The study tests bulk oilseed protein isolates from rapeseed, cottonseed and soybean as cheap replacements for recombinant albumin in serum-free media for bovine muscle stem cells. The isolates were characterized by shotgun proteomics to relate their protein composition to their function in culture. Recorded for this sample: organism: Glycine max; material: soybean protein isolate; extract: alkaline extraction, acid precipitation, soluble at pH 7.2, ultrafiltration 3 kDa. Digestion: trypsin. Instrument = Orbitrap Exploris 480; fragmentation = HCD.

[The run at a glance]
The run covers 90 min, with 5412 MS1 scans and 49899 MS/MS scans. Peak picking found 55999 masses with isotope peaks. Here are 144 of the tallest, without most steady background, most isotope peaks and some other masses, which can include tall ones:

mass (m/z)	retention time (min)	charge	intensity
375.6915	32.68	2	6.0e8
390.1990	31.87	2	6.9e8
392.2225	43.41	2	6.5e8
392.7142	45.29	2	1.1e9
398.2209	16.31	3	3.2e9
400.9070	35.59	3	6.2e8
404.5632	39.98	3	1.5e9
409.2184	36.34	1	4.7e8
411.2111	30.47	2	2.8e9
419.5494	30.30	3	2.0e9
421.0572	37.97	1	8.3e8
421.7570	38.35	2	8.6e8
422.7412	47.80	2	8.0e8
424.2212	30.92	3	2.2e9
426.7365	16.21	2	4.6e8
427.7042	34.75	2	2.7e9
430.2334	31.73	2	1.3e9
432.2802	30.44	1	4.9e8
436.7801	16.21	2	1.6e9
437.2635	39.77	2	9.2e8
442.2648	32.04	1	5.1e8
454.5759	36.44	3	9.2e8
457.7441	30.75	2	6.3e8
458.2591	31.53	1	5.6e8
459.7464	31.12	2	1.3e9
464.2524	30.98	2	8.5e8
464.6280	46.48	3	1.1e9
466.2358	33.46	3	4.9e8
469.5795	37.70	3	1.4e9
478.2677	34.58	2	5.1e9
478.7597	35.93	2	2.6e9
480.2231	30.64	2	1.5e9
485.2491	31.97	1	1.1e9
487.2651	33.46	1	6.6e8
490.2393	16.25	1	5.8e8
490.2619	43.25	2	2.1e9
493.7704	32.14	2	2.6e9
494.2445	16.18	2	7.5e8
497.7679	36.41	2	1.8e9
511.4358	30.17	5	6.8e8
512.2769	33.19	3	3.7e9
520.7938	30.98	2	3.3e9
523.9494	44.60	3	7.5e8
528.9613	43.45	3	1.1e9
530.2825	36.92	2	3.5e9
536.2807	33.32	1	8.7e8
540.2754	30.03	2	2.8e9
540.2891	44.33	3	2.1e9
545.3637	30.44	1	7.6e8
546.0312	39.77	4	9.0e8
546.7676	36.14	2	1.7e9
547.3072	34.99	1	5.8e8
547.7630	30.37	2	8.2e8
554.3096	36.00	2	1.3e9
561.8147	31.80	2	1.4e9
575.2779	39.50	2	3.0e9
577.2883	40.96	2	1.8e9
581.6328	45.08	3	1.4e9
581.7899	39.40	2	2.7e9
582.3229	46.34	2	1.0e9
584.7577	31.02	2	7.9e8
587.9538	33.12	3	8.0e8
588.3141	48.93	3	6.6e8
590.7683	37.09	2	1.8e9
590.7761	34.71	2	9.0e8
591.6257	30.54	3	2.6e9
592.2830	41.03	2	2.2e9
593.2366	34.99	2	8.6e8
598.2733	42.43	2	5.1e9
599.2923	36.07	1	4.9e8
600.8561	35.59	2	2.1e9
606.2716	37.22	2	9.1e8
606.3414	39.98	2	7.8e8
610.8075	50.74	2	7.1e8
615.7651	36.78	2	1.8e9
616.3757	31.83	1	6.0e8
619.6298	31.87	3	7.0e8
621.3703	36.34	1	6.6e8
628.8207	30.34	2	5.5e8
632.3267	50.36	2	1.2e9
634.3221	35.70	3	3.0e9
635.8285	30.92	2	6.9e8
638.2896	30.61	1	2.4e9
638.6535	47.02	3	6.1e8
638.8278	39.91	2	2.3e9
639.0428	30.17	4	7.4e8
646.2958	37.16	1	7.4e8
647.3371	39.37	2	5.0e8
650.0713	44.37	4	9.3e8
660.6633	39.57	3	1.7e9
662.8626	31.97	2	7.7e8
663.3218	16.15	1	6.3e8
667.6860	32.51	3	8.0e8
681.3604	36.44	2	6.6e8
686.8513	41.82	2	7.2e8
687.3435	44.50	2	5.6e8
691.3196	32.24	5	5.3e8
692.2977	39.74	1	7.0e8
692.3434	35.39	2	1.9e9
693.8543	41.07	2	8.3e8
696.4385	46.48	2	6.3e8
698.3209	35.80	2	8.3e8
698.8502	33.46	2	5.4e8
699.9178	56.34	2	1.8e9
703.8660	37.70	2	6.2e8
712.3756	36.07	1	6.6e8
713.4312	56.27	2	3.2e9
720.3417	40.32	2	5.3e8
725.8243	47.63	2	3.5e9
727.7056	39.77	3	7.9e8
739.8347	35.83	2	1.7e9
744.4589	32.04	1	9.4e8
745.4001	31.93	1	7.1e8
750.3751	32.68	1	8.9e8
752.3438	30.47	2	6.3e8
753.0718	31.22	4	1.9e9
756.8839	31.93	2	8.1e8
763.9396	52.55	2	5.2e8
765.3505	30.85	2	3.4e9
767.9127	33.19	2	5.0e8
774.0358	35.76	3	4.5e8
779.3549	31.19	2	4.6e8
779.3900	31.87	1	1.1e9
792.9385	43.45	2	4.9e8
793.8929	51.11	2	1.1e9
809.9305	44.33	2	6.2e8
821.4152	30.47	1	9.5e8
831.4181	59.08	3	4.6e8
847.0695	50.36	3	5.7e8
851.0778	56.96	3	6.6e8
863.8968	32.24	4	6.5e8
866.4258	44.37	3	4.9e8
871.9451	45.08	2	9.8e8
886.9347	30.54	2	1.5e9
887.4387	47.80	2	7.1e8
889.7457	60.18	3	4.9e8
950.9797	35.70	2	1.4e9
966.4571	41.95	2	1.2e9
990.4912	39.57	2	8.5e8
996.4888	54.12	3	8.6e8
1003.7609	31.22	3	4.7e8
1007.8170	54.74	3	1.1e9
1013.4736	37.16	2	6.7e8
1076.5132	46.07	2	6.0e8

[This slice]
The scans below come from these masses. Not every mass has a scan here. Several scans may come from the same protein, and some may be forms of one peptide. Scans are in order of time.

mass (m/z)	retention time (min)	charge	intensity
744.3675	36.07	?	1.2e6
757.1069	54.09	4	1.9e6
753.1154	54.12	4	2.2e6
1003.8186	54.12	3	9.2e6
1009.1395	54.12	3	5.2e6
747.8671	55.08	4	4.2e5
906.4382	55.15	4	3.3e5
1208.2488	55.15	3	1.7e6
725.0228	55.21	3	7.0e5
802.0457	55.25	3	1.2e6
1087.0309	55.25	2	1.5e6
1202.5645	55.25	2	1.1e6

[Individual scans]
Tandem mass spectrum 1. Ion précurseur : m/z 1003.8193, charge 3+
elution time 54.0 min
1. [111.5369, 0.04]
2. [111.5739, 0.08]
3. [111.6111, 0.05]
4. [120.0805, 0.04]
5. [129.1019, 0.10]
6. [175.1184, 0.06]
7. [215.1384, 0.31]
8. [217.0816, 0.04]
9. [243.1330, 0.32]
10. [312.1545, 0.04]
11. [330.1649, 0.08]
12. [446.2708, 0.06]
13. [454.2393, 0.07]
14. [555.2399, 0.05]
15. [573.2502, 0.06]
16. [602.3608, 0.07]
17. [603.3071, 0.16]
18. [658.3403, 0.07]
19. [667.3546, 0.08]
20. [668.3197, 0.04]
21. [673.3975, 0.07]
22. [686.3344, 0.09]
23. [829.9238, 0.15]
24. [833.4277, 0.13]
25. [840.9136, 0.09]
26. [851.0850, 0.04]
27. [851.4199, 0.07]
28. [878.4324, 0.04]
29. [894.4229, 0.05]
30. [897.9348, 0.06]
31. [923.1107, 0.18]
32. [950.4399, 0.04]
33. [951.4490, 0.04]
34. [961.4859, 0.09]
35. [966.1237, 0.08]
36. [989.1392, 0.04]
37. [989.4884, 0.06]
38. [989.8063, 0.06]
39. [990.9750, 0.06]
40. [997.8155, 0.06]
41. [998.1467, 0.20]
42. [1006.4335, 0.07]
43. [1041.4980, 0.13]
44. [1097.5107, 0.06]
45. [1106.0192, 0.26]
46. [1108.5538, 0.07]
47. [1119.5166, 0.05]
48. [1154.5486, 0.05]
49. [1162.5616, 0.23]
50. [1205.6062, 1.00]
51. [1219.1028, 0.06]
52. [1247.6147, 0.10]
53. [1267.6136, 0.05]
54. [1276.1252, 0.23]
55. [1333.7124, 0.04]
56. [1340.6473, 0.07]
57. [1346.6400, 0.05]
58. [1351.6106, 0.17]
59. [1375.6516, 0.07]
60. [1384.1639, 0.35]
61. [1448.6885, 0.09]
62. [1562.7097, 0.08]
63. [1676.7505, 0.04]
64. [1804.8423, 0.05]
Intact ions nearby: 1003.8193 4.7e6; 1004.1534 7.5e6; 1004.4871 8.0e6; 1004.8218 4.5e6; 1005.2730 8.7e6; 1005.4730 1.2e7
Peak assignments: none made
Leading candidate: no peptide assigned

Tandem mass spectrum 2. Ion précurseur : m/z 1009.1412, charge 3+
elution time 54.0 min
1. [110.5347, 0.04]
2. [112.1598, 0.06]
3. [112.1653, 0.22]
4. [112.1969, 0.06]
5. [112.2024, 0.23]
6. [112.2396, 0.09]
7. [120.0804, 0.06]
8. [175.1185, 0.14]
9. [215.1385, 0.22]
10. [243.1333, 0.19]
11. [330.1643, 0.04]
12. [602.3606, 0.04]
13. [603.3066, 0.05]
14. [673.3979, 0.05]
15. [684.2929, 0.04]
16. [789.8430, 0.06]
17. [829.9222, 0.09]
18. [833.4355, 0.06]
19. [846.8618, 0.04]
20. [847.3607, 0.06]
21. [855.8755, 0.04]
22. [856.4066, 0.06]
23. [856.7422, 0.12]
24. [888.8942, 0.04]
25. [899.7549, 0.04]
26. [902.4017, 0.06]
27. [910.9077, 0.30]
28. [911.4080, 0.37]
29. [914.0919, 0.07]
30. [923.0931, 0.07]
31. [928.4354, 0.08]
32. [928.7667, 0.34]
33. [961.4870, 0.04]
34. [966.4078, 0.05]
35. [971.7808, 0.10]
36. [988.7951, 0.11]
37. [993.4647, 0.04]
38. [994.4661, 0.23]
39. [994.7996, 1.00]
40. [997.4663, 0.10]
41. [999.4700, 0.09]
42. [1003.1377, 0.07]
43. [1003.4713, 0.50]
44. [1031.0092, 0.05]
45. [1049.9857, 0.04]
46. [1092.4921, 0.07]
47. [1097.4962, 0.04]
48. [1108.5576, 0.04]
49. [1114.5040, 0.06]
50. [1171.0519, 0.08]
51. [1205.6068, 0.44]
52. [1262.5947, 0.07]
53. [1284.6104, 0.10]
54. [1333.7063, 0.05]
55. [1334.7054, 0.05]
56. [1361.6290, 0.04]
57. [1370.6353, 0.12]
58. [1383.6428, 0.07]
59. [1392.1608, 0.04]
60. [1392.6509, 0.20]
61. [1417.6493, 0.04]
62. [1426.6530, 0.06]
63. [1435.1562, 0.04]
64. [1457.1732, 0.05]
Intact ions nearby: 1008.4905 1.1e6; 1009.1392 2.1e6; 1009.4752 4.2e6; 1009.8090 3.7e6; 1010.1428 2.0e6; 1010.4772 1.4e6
Peak assignments: Imm-F 120.0804, y_1 175.1185, a_2 215.1385, b_2 243.1333, b_3 330.1643, y_6 602.3606, y_11++ 603.3066, y_7 673.3979, y_15++ 829.9222, y_8 833.4355, b_16-NH3++ 902.4017, b_16++ 910.9077, b_16++ 13C 911.4080, y_25+++ 928.4354, y_9 961.4870, b_9 966.4078, precursor-H2O+++ 1003.1377, precursor-NH3+++ 1003.4713, y_10 1108.5576, y_11 1205.6068, y_12 1333.7063, y_12 13C 1334.7054, y_25-NH3++ 1383.6428, b_26-NH3++ 1417.6493
Leading candidate: IESEGGLIETWNPNNKPFQC(+57.02)AGVALSR + a calcium ion in place of two protons (+37.947 Da) (site open) - 40%
Source protein: Glycinin G1 (GY1, P04776), if the peptide is right

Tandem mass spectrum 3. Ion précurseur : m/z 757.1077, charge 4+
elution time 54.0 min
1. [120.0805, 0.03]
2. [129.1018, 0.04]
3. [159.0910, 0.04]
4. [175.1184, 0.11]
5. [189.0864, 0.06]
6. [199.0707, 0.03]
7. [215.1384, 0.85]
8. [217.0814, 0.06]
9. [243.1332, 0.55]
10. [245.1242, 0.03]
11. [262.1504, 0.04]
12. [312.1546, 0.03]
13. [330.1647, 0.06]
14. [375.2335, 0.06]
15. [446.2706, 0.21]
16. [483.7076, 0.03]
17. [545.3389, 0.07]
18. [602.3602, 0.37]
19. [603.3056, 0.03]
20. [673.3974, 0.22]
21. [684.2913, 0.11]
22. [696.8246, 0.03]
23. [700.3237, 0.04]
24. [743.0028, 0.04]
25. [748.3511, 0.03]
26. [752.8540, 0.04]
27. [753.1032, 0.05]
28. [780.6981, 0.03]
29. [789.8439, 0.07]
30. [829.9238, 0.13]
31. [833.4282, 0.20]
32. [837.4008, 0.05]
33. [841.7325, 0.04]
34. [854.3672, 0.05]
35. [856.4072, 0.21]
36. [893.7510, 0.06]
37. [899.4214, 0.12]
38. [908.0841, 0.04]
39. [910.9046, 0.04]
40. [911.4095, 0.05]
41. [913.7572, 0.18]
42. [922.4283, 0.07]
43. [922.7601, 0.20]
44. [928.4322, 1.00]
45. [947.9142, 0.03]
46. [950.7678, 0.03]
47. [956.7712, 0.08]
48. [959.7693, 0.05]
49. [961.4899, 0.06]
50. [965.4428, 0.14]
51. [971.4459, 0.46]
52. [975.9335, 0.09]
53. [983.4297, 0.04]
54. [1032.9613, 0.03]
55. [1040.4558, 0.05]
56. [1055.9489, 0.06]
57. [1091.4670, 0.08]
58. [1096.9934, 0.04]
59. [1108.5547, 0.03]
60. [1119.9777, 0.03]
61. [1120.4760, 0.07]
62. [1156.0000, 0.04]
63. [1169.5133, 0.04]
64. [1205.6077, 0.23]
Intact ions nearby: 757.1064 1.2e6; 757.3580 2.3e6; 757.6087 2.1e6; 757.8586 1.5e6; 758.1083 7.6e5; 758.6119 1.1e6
Peak assignments: Imm-F 120.0805, Imm-W 159.0910, y_1 175.1184, ES-CO internal 189.0864, ES-H2O internal 199.0707, a_2 215.1384, ES internal 217.0814, b_2 243.1332, y_2-NH3 245.1242, y_2 262.1504, b_3-H2O 312.1546, b_3 330.1647, y_3 375.2335, y_4 446.2706, y_5 545.3389, y_6 602.3602, y_11++ 603.3056, y_7 673.3974, y_19+++ 743.0028, precursor-NH3++++ 752.8540, precursor-NH3++++ 13C 753.1032, y_20+++ 780.6981, y_15++ 829.9238, y_8 833.4282, y_22+++ 837.4008, y_23+++ 856.4072, y_24+++ 899.4214, b_16++ 910.9046, b_16++ 13C 911.4095, y_25+++ 928.4322, y_9 961.4899, y_26+++ 971.4459, b_18++ 1032.9613, b_19++ 1096.9934, y_10 1108.5547, y_11 1205.6077
Leading candidate: IESEGGLIETWNPNNKPFQC(+57.02)AGVALSR and a calcium ion in place of two protons (+37.947 Da), position not fixed by the fragments - 90%
Source protein: Glycinin G1 (GY1, P04776)

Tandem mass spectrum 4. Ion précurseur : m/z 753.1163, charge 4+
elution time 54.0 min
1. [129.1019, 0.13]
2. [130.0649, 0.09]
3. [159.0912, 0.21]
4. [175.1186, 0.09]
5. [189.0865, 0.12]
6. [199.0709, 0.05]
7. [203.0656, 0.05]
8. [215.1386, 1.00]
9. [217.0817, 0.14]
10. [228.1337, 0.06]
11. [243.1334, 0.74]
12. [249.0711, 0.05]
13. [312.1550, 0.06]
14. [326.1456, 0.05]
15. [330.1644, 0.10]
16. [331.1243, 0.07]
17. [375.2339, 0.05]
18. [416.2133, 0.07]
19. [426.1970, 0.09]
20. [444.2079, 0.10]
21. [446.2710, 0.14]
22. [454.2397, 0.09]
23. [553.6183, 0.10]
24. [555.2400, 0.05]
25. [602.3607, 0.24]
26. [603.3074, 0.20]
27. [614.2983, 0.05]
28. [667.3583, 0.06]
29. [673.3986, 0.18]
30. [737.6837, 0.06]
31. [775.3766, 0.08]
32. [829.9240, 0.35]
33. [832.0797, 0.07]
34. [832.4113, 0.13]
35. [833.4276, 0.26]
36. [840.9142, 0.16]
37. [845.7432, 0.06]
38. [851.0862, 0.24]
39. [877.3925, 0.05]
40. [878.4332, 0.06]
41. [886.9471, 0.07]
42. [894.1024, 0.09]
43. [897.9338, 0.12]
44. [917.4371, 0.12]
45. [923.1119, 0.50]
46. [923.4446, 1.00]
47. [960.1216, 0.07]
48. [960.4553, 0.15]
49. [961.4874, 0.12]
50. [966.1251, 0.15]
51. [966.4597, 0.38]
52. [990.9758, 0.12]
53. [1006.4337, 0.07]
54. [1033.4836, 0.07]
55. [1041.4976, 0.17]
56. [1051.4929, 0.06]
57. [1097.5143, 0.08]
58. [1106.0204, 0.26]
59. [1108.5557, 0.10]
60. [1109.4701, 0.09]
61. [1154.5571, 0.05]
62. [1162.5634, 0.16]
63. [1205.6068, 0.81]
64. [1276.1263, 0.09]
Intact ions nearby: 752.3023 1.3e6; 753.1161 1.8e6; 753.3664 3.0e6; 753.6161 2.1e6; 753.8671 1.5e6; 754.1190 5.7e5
Against scan 3, this peptide measures about 15.97 Da lighter. The peaks in common include that scan's y_6, y_7, y_8, y_9, y_10, y_11, y_11++ and y_15++. Shifted by that mass, divided by the ion's charge: that scan's y_19+++ to 737.6837, y_20+++ to 775.3766, y_22+++ to 832.0797, y_23+++ to 851.0862, y_24+++ to 894.1024.
Peak assignments: Imm-W 159.0912, y_1 175.1186, ES-CO internal 189.0865, ES-H2O internal 199.0709, a_2 215.1386, ES internal 217.0817, GGL internal 228.1337, b_2 243.1334, b_3-H2O 312.1550, NPN internal 326.1456, b_3 330.1644, SEGG internal 331.1243, y_3 375.2339, y_4 446.2710, PNNK internal 454.2397, y_15+++ 553.6183, b_6-H2O 555.2400, y_6 602.3607, y_11++ 603.3074, y_12++ 667.3583, y_7 673.3986, y_19+++ 737.6837, y_20+++ 775.3766, y_15++ 829.9240, y_22+++ 832.0797, y_22+++ 13C 832.4113, y_8 833.4276, y_23+++ 851.0862, y_16-NH3++ 878.4332, y_16++ 886.9471, y_24+++ 894.1024, y_25+++ 923.1119, y_25+++ 13C 923.4446, y_9 961.4874, y_26+++ 966.1251, y_26+++ 13C 966.4597, b_10-H2O 1033.4836, b_10 1051.4929, y_19-NH3++ 1097.5143, y_19++ 1106.0204, y_10 1108.5557, y_20++ 1162.5634, y_11 1205.6068, y_23++ 1276.1263
Leading candidate: IESEGGLIETWNPNNKPFQC(+57.02)AGVALSR with a sodium ion in place of a proton (+21.982 Da); the site is not settled - 90%
Source protein: Glycinin G1 (GY1, P04776)

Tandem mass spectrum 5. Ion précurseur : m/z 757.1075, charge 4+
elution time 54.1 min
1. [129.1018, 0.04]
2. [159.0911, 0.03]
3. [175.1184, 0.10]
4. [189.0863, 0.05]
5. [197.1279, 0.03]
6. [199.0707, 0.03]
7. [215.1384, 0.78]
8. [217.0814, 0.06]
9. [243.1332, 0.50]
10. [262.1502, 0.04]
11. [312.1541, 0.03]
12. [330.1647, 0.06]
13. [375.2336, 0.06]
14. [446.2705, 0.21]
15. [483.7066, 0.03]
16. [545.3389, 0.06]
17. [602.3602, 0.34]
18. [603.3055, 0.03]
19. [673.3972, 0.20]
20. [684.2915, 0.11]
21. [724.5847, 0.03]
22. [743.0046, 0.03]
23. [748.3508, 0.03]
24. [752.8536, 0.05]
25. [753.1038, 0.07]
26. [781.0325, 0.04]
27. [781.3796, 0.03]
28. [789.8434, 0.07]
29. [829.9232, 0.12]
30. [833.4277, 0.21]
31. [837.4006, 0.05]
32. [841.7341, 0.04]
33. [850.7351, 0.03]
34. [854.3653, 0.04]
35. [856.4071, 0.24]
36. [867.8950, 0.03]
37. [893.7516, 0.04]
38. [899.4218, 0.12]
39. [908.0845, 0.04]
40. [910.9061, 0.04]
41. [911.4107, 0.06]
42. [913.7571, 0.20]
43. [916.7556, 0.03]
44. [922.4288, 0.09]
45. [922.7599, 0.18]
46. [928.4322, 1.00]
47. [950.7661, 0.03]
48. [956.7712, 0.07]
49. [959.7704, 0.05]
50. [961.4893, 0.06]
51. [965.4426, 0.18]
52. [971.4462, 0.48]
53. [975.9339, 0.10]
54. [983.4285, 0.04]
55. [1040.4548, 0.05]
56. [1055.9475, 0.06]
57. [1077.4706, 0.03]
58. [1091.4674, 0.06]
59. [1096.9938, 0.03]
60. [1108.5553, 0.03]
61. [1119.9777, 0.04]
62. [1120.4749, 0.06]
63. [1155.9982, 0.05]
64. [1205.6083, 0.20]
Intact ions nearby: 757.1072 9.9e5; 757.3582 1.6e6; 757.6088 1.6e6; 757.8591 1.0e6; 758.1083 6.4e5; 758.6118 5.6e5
The same precursor as scan 3 and at about the same time. Shared peaks include scan 3's y_11++, y_15++, y_19+++, y_22+++, y_23+++, y_24+++, y_25+++ and y_26+++.
Peak assignments: Imm-W 159.0911, y_1 175.1184, ES-CO internal 189.0863, ES-H2O internal 199.0707, a_2 215.1384, ES internal 217.0814, b_2 243.1332, y_2 262.1502, b_3-H2O 312.1541, b_3 330.1647, y_3 375.2336, y_4 446.2705, y_5 545.3389, y_6 602.3602, y_11++ 603.3055, y_7 673.3972, y_19+++ 743.0046, precursor-NH3++++ 752.8536, precursor-NH3++++ 13C 753.1038, y_15++ 829.9232, y_8 833.4277, y_22+++ 837.4006, y_23+++ 856.4071, y_24+++ 899.4218, b_16++ 910.9061, b_16++ 13C 911.4107, y_25+++ 928.4322, y_9 961.4893, y_26+++ 971.4462, b_19++ 1096.9938, y_10 1108.5553, y_11 1205.6083
Leading candidate: IESEGGLIETWNPNNKPFQC(+57.02)AGVALSR, carrying a calcium ion in place of two protons (+37.947 Da) at an undetermined site - 90%
Source protein: Glycinin G1 (GY1, P04776)

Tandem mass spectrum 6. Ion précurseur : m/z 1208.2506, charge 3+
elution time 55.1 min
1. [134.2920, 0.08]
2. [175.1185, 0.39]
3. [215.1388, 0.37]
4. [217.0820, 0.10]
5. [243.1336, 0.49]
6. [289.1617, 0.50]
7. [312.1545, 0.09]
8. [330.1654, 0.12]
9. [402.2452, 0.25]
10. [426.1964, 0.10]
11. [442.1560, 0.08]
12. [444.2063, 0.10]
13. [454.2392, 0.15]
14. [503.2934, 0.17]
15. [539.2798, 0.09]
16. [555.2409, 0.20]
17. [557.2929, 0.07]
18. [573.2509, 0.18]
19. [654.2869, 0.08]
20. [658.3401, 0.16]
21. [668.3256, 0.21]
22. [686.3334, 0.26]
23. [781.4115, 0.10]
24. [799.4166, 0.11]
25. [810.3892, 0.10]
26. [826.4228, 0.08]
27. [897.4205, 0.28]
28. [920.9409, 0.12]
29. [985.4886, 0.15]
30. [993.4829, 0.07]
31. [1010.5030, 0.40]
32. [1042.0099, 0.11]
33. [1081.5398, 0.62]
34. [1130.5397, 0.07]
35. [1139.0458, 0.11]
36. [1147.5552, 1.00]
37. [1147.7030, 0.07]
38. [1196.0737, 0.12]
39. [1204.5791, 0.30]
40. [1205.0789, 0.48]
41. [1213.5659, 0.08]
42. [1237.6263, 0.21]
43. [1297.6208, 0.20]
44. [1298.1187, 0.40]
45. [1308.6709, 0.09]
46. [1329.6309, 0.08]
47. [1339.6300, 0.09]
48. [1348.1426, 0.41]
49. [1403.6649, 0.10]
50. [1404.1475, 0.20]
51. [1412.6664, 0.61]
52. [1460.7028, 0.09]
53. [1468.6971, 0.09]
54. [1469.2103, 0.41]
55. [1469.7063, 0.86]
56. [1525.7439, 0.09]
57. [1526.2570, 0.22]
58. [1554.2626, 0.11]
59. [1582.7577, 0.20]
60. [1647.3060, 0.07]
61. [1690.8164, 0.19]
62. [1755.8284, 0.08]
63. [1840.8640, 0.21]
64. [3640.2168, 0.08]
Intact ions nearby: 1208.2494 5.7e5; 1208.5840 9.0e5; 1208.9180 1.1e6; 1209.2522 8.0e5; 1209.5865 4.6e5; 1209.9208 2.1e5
Against scan 3, this peptide measures about 597.33 Da heavier. Shared peaks include that scan's b_2, b_3 and y_1.
Peak assignments: y_1 175.1185, a_2 215.1388, ES internal 217.0820, b_2 243.1336, y_2 289.1617, b_3-H2O 312.1545, b_3 330.1654, y_3 402.2452, PNNK internal 454.2392, y_4 503.2934, b_6-H2O 555.2409, b_6 573.2509, y_5 654.2869, a_7 658.3401, b_7-H2O 668.3256, b_7 686.3334, b_8-H2O 781.4115, b_8 799.4166, y_6 810.3892, y_7 897.4205, y_16++ 920.9409, y_8-NH3 993.4829, y_8 1010.5030, y_18++ 1042.0099, y_9 1081.5398, y_20-NH3++ 1139.0458, y_20++ 1147.5552, y_21-NH3++ 1196.0737, y_21++ 1204.5791, y_21++ 13C 1205.0789, b_22-NH3++ 1213.5659, y_11 1237.6263, y_22++ 1297.6208, b_24-H2O++ 1298.1187, y_12 1308.6709, b_12 1329.6309, y_23-NH3++ 1339.6300, y_23++ 1348.1426, y_24-H2O++ 1403.6649, y_24-NH3++ 1404.1475, y_24++ 1412.6664, y_25-NH3++ 1460.7028, y_13 1468.6971, y_25++ 1469.2103, y_25++ 13C 1469.7063, y_26++ 1525.7439, y_26++ 13C 1526.2570, y_27++ 1554.2626, y_28++ 1582.7577, y_30++ 1690.8164, y_16 1840.8640
Leading candidate: IESEGGLIETWNPNNKPFQC(+57.02)AGVALSRC(+47.98)TLNR - 90%
Source protein: Glycinin G1 (GY1, P04776)

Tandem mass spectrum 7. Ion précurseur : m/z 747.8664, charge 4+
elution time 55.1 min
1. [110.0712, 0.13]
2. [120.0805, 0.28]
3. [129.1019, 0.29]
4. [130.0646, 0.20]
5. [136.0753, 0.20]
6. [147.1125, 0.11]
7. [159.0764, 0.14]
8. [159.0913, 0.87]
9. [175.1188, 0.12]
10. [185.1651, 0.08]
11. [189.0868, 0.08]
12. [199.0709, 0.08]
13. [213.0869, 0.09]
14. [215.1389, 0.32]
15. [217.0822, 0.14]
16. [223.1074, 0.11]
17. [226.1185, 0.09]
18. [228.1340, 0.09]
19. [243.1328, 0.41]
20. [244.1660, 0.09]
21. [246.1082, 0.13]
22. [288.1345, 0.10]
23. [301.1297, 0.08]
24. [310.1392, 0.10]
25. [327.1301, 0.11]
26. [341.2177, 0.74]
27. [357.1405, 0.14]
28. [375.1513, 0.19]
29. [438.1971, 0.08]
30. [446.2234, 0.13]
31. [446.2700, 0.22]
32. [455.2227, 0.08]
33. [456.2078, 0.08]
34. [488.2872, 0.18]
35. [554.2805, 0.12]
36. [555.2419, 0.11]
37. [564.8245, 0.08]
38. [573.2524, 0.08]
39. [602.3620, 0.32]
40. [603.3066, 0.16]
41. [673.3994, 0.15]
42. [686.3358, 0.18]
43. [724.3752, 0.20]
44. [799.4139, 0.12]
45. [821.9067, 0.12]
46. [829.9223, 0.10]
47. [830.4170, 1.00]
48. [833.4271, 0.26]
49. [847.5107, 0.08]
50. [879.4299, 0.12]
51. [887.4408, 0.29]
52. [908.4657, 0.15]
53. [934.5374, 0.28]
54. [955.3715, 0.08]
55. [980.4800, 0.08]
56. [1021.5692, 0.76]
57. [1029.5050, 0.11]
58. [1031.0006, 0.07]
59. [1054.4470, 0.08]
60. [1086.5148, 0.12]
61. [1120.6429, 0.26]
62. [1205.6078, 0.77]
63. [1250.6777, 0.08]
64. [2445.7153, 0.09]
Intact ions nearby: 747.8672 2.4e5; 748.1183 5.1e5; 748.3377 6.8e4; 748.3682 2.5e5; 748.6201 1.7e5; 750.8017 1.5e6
Compared with scan 4, the neutral mass is about 21.00 Da lighter. Shared peaks include scan 4's b_2, y_1, y_4, y_6, y_7, y_8, y_11 and y_11++.
Peak assignments: Imm-F 120.0805, Imm-W 159.0913, y_1 175.1188, ES-CO internal 189.0868, ES-H2O internal 199.0709, PN(+0.98) internal 213.0869, a_2 215.1389, ES internal 217.0822, GGL internal 228.1340, b_2 243.1328, TW internal 288.1345, WN internal 301.1297, NPN(+0.98) internal 327.1301, GGLI internal 341.2177, y_4 446.2700, PN(+0.98)NK internal 455.2227, b_6-H2O 555.2419, b_6 573.2524, y_6 602.3620, y_11++ 603.3066, y_7 673.3994, b_7 686.3358, y_13++ 724.3752, b_8 799.4139, y_15-NH3++ 821.9067, y_15++ 830.4170, y_8 833.4271, y_16++ 887.4408, y_17++ 980.4800, b_10 1029.5050, y_18++ 1031.0006, y_19-H2O++ 1086.5148, y_11 1205.6078
Leading candidate: IESEGGLIETWNPN(+0.98)NKPFQC(+57.02)AGVALSR - 80%; else IESEGGLIETWN(+0.98)PNNKPFQC(+57.02)AGVALSR - 10%
The peaks do not settle the modification site.
Source protein: Glycinin G1 (GY1, P04776)

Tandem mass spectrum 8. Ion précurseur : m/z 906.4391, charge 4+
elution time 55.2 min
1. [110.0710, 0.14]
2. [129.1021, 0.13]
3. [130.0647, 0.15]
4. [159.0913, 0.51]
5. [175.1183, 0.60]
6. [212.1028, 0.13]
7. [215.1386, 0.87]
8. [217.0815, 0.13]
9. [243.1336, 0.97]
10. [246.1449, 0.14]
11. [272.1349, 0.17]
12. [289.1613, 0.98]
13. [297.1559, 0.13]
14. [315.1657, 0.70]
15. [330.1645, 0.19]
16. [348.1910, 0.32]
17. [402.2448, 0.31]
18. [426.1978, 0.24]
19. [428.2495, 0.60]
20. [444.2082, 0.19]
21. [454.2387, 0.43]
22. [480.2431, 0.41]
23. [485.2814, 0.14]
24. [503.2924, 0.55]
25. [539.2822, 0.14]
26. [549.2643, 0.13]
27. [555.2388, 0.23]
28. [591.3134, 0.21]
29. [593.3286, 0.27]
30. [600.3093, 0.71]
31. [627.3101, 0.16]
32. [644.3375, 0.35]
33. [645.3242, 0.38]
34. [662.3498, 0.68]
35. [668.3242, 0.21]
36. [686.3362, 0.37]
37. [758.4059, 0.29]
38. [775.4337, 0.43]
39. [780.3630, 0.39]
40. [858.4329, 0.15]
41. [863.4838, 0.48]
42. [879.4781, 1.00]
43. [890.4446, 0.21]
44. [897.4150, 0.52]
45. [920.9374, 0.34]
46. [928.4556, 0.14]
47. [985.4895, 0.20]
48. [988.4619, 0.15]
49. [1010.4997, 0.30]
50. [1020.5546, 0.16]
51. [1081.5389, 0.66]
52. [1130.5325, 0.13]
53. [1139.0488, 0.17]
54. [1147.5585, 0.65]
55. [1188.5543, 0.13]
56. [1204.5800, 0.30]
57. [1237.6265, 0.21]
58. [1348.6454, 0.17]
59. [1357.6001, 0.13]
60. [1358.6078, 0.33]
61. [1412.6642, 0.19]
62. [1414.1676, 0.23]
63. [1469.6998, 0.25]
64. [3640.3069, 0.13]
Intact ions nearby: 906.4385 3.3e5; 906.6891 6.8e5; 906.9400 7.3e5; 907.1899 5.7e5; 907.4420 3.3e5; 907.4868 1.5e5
Same neutral mass as scan 6, at another charge and at about the same time. Recurring here: that scan's y_7, y_8, y_9, y_11, y_16++, y_20++, y_21++ and y_24++.
Peak assignments: Imm-W 159.0913, y_1 175.1183, NP internal 212.1028, a_2 215.1386, ES internal 217.0815, b_2 243.1336, y_2-NH3 272.1349, y_2 289.1613, b_3 330.1645, y_3 402.2448, PNNK internal 454.2387, y_4-H2O 485.2814, y_4 503.2924, b_6-H2O 555.2388, b_7-H2O 668.3242, b_7 686.3362, y_7 897.4150, y_16++ 920.9374, b_9 928.4556, y_8 1010.4997, y_9 1081.5389, y_20-NH3++ 1139.0488, y_20++ 1147.5585, y_21++ 1204.5800, y_11 1237.6265, y_24++ 1412.6642
Leading candidate: IESEGGLIETWNPNNKPFQC(+57.02)AGVALSRC(+47.98)TLNR - 85%
Source protein: Glycinin G1 (GY1, P04776)

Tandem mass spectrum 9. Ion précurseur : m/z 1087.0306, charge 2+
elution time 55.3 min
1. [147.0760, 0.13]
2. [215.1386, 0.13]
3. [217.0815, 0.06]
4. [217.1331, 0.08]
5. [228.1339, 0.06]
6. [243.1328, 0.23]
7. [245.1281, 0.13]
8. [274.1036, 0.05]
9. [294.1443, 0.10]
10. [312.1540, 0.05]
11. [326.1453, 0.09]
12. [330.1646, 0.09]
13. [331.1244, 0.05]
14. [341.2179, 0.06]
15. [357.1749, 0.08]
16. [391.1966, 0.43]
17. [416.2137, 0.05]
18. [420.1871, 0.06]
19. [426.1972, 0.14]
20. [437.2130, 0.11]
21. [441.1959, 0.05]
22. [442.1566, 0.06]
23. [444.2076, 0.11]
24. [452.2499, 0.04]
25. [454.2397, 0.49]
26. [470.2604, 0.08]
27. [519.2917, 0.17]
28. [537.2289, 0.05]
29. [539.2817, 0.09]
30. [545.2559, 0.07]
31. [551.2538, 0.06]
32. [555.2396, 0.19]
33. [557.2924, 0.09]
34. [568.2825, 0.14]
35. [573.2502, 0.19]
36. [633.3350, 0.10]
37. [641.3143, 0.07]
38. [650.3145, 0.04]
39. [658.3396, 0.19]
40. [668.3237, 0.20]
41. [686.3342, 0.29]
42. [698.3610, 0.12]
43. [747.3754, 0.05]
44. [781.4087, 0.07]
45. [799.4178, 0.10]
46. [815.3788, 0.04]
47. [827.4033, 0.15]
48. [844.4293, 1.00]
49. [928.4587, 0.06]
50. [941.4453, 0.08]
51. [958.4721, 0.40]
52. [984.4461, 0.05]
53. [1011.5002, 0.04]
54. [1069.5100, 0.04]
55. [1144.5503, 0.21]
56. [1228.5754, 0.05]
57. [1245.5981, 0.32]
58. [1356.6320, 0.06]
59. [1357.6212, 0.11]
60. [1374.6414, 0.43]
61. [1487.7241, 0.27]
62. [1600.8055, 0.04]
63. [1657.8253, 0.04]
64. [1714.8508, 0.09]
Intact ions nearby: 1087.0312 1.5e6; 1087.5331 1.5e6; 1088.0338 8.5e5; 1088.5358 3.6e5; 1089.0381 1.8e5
Against scan 8, the neutral mass is about 1449.68 Da lighter. Recurring here: scan 8's b_2, b_3, b_7 and b_9.
Peak assignments: y_1 147.0760, a_2 215.1386, ES internal 217.0815, PF-CO internal 217.1331, GGL internal 228.1339, b_2 243.1328, PF internal 245.1281, SEG internal 274.1036, y_2 294.1443, b_3-H2O 312.1540, NPN internal 326.1453, b_3 330.1646, SEGG internal 331.1244, GGLI internal 341.2179, EGGL internal 357.1749, y_3 391.1966, b_4-H2O 441.1959, PNNK internal 454.2397, y_4 519.2917, a_6 545.2559, b_6-H2O 555.2396, b_6 573.2502, y_5 633.3350, a_7 658.3396, b_7-H2O 668.3237, b_7 686.3342, PNNKPF internal 698.3610, y_6 747.3754, b_8-H2O 781.4087, b_8 799.4178, y_7-NH3 827.4033, y_7 844.4293, b_9 928.4587, y_8-NH3 941.4453, y_8 958.4721, b_10-H2O 1011.5002, y_9 1144.5503, y_10-NH3 1228.5754, y_10 1245.5981, y_11-H2O 1356.6320, y_11-NH3 1357.6212, y_11 1374.6414, y_12 1487.7241, y_13 1600.8055, y_14 1657.8253, y_15 1714.8508
Leading candidate: IESEGGLIETWNPNNKPFQ - 99%
Source protein: Glycinin G1 (GY1, P04776)

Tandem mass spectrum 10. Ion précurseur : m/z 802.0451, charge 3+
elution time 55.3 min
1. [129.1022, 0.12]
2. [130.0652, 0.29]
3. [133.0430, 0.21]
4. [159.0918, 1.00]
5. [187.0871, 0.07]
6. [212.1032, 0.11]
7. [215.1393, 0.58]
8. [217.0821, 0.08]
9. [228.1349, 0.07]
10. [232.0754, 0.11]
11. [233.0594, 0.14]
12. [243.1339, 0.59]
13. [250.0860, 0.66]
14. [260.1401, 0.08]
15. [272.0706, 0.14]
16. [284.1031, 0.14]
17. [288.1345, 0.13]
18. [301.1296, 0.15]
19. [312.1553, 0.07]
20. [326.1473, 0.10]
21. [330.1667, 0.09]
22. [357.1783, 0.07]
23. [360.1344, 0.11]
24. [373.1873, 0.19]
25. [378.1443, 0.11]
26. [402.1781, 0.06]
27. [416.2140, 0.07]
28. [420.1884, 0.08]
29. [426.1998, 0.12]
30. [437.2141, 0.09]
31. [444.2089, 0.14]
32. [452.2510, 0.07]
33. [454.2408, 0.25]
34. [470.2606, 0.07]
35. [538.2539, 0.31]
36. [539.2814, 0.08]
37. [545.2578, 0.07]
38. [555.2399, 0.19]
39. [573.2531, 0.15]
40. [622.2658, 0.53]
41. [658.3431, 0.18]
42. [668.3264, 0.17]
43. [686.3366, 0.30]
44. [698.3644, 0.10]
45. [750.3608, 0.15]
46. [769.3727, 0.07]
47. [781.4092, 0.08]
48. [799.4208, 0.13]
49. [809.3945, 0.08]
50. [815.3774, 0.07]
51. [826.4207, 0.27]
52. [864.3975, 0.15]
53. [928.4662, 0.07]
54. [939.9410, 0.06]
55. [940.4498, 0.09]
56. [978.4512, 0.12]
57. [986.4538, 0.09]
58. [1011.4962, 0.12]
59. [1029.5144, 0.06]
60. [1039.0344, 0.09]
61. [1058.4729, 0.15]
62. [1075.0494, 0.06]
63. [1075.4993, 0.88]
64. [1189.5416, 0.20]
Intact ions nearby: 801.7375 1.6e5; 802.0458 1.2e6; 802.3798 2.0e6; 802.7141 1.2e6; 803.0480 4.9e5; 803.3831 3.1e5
Relative to scan 9, this peptide measures about 231.07 Da heavier. The two peak together, so the shorter may have broken off the longer in the ion source. Shared peaks include that scan's b_2, b_3, b_6, b_7, b_8 and b_9. Moved by the same mass: that scan's y_1 to 378.1443 (y_3 here), y_3 to 622.2658 (y_5 here), y_4 to 750.3608 (y_6 here), y_5 to 864.3975 (y_7 here), y_6 to 978.4512 (y_8 here).
Peak assignments: Imm-C(cam) 133.0430, Imm-W 159.0918, NP internal 212.1032, a_2 215.1393, ES internal 217.0821, GGL internal 228.1349, y_2-H2O 232.0754, b_2 243.1339, y_2 250.0860, TW-CO internal 260.1401, TW internal 288.1345, WN internal 301.1296, b_3-H2O 312.1553, NPN internal 326.1473, b_3 330.1667, EGGL internal 357.1783, y_3-H2O 360.1344, PFQ internal 373.1873, y_3 378.1443, TWN internal 402.1781, PNNK internal 454.2408, y_9++ 538.2539, a_6 545.2578, b_6-H2O 555.2399, b_6 573.2531, y_5 622.2658, a_7 658.3431, b_7-H2O 668.3264, b_7 686.3366, PNNKPF internal 698.3644, y_6 750.3608, b_8-H2O 781.4092, b_8 799.4208, y_7 864.3975, b_9 928.4662, y_8 978.4512, b_10-H2O 1011.4962, b_10 1029.5144, y_9-NH3 1058.4729, y_9 1075.4993, y_10 1189.5416
Leading candidate: IESEGGLIETWNPNNKPFQC(+57.02)A - 99%
Source protein: Glycinin G1 (GY1, P04776)

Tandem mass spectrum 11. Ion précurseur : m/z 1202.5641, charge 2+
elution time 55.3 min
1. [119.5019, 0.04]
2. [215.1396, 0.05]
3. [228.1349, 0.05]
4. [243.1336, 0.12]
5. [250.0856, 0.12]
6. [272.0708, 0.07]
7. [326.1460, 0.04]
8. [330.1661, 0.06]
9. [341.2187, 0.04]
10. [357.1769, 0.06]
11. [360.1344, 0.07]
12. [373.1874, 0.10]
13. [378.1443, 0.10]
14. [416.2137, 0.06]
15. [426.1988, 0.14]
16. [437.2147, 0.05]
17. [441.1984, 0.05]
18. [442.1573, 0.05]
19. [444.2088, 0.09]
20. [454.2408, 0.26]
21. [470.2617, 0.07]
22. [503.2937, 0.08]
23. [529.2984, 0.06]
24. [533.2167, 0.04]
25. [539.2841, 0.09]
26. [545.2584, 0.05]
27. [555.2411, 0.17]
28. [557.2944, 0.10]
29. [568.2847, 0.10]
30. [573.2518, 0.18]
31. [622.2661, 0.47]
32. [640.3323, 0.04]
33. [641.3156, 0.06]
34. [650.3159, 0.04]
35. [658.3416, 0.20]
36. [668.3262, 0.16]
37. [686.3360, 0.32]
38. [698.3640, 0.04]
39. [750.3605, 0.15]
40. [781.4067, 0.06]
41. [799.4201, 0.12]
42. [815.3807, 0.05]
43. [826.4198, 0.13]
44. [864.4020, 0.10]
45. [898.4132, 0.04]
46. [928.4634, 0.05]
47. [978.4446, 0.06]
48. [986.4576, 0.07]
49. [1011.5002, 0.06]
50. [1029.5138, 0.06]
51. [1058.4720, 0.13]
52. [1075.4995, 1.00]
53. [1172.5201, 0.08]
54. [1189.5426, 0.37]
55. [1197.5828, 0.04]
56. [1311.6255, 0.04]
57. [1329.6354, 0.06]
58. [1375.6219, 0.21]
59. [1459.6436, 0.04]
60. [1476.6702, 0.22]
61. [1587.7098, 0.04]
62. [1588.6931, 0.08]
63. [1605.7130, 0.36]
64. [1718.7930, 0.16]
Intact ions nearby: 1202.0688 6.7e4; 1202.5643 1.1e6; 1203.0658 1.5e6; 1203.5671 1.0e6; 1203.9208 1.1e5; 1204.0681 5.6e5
The same neutral mass as scan 10, in a different charge state and at about the same time. Recurring here: that scan's y_2, y_3, y_5, y_6, y_7, y_8, y_9 and y_10.
Peak assignments: a_2 215.1396, GGL internal 228.1349, b_2 243.1336, y_2 250.0856, NPN internal 326.1460, b_3 330.1661, GGLI internal 341.2187, EGGL internal 357.1769, y_3-H2O 360.1344, PFQ internal 373.1874, y_3 378.1443, b_4-H2O 441.1984, PNNK internal 454.2408, PFQC(+57.02) internal 533.2167, a_6 545.2584, b_6-H2O 555.2411, b_6 573.2518, y_5 622.2661, a_7 658.3416, b_7-H2O 668.3262, b_7 686.3360, PNNKPF internal 698.3640, y_6 750.3605, b_8-H2O 781.4067, b_8 799.4201, y_7 864.4020, b_9 928.4634, y_8 978.4446, b_10-H2O 1011.5002, b_10 1029.5138, y_9-NH3 1058.4720, y_9 1075.4995, y_10-NH3 1172.5201, y_10 1189.5426, b_11-H2O 1197.5828, b_12-H2O 1311.6255, b_12 1329.6354, y_11 1375.6219, y_12-NH3 1459.6436, y_12 1476.6702, y_13-H2O 1587.7098, y_13-NH3 1588.6931, y_13 1605.7130, y_14 1718.7930
Leading candidate: IESEGGLIETWNPNNKPFQC(+57.02)A - 99%
Source protein: Glycinin G1 (GY1, P04776)

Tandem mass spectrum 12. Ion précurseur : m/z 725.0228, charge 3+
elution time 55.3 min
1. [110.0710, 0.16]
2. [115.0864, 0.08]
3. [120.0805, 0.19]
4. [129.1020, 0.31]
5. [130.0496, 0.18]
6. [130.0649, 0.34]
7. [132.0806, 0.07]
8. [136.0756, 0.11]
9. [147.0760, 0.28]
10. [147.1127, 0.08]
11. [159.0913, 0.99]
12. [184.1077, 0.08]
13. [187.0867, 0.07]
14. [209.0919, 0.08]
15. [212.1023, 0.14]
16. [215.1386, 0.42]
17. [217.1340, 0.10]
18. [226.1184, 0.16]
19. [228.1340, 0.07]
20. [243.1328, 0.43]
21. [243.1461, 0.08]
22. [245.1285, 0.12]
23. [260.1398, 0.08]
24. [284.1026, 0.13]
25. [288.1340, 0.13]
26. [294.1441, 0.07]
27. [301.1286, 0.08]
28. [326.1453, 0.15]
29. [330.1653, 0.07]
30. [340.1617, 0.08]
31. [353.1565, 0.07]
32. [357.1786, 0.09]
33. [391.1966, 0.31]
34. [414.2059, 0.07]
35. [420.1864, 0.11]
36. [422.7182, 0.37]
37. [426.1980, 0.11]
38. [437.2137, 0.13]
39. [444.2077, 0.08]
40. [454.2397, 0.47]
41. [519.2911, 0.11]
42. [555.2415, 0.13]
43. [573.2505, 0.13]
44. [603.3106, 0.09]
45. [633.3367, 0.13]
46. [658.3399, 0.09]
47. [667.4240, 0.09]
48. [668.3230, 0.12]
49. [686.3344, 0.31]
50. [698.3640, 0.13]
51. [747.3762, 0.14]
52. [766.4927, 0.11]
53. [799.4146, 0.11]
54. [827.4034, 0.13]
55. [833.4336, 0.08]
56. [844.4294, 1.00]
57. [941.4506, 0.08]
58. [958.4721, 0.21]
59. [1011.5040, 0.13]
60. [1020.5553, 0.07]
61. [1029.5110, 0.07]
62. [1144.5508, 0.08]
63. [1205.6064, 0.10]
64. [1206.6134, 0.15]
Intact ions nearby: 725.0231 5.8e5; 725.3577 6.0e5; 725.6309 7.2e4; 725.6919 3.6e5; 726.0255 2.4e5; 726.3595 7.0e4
Same neutral mass as scan 9, in a different charge state and at about the same time. Recurring here: scan 9's y_2, y_3, y_4, y_5, y_6, y_7, y_8 and y_9.
Peak assignments: Imm-F 120.0805, y_1-NH3 130.0496, y_1 147.0760, Imm-W 159.0913, NP-CO internal 184.1077, NP internal 212.1023, a_2 215.1386, PF-CO internal 217.1340, GGL internal 228.1340, b_2 243.1328, NK internal 243.1461, PF internal 245.1285, TW-CO internal 260.1398, TW internal 288.1340, y_2 294.1441, WN internal 301.1286, NPN internal 326.1453, b_3 330.1653, EGGL internal 357.1786, y_3 391.1966, y_7-NH3++ 414.2059, y_7++ 422.7182, PNNK internal 454.2397, y_4 519.2911, b_6-H2O 555.2415, b_6 573.2505, y_5 633.3367, a_7 658.3399, b_7-H2O 668.3230, b_7 686.3344, PNNKPF internal 698.3640, y_6 747.3762, b_8 799.4146, y_7-NH3 827.4034, y_7 844.4294, y_8-NH3 941.4506, y_8 958.4721, b_10-H2O 1011.5040, b_10 1029.5110, y_9 1144.5508
Leading candidate: IESEGGLIETWNPNNKPFQ - 99%
Source protein: Glycinin G1 (GY1, P04776)

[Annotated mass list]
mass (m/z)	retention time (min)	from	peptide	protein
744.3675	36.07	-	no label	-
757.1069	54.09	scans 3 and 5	IESEGGLIETWNPNNKPFQC(+57.02)AGVALSR with a calcium ion in place of two protons (+37.947 Da) (unlocalised)	GY1
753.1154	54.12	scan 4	IESEGGLIETWNPNNKPFQC(+57.02)AGVALSR with a sodium ion in place of a proton (+21.982 Da) (unlocalised)	GY1
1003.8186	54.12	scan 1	no label	-
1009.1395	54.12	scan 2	IESEGGLIETWNPNNKPFQC(+57.02)AGVALSR plus a calcium ion in place of two protons (+37.947 Da), site not determined (only a guess)	GY1, if the peptide is right
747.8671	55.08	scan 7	IESEGGLIETWNPN(+0.98)NKPFQC(+57.02)AGVALSR (site uncertain)	GY1
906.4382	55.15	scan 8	IESEGGLIETWNPNNKPFQC(+57.02)AGVALSRC(+47.98)TLNR	GY1
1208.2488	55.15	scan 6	IESEGGLIETWNPNNKPFQC(+57.02)AGVALSRC(+47.98)TLNR	GY1
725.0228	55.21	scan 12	IESEGGLIETWNPNNKPFQ	GY1
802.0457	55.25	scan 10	IESEGGLIETWNPNNKPFQC(+57.02)A	GY1
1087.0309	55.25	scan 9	IESEGGLIETWNPNNKPFQ	GY1
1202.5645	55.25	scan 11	IESEGGLIETWNPNNKPFQC(+57.02)A	GY1

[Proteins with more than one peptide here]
- Scans 3, 4, 5, 6, 7, 8, 9, 10, 11 and 12: 4 peptides of Glycinin G1 (GY1, P04776). These scans cover residues 45-76 of its 495 residues. Scan 2 may belong here too.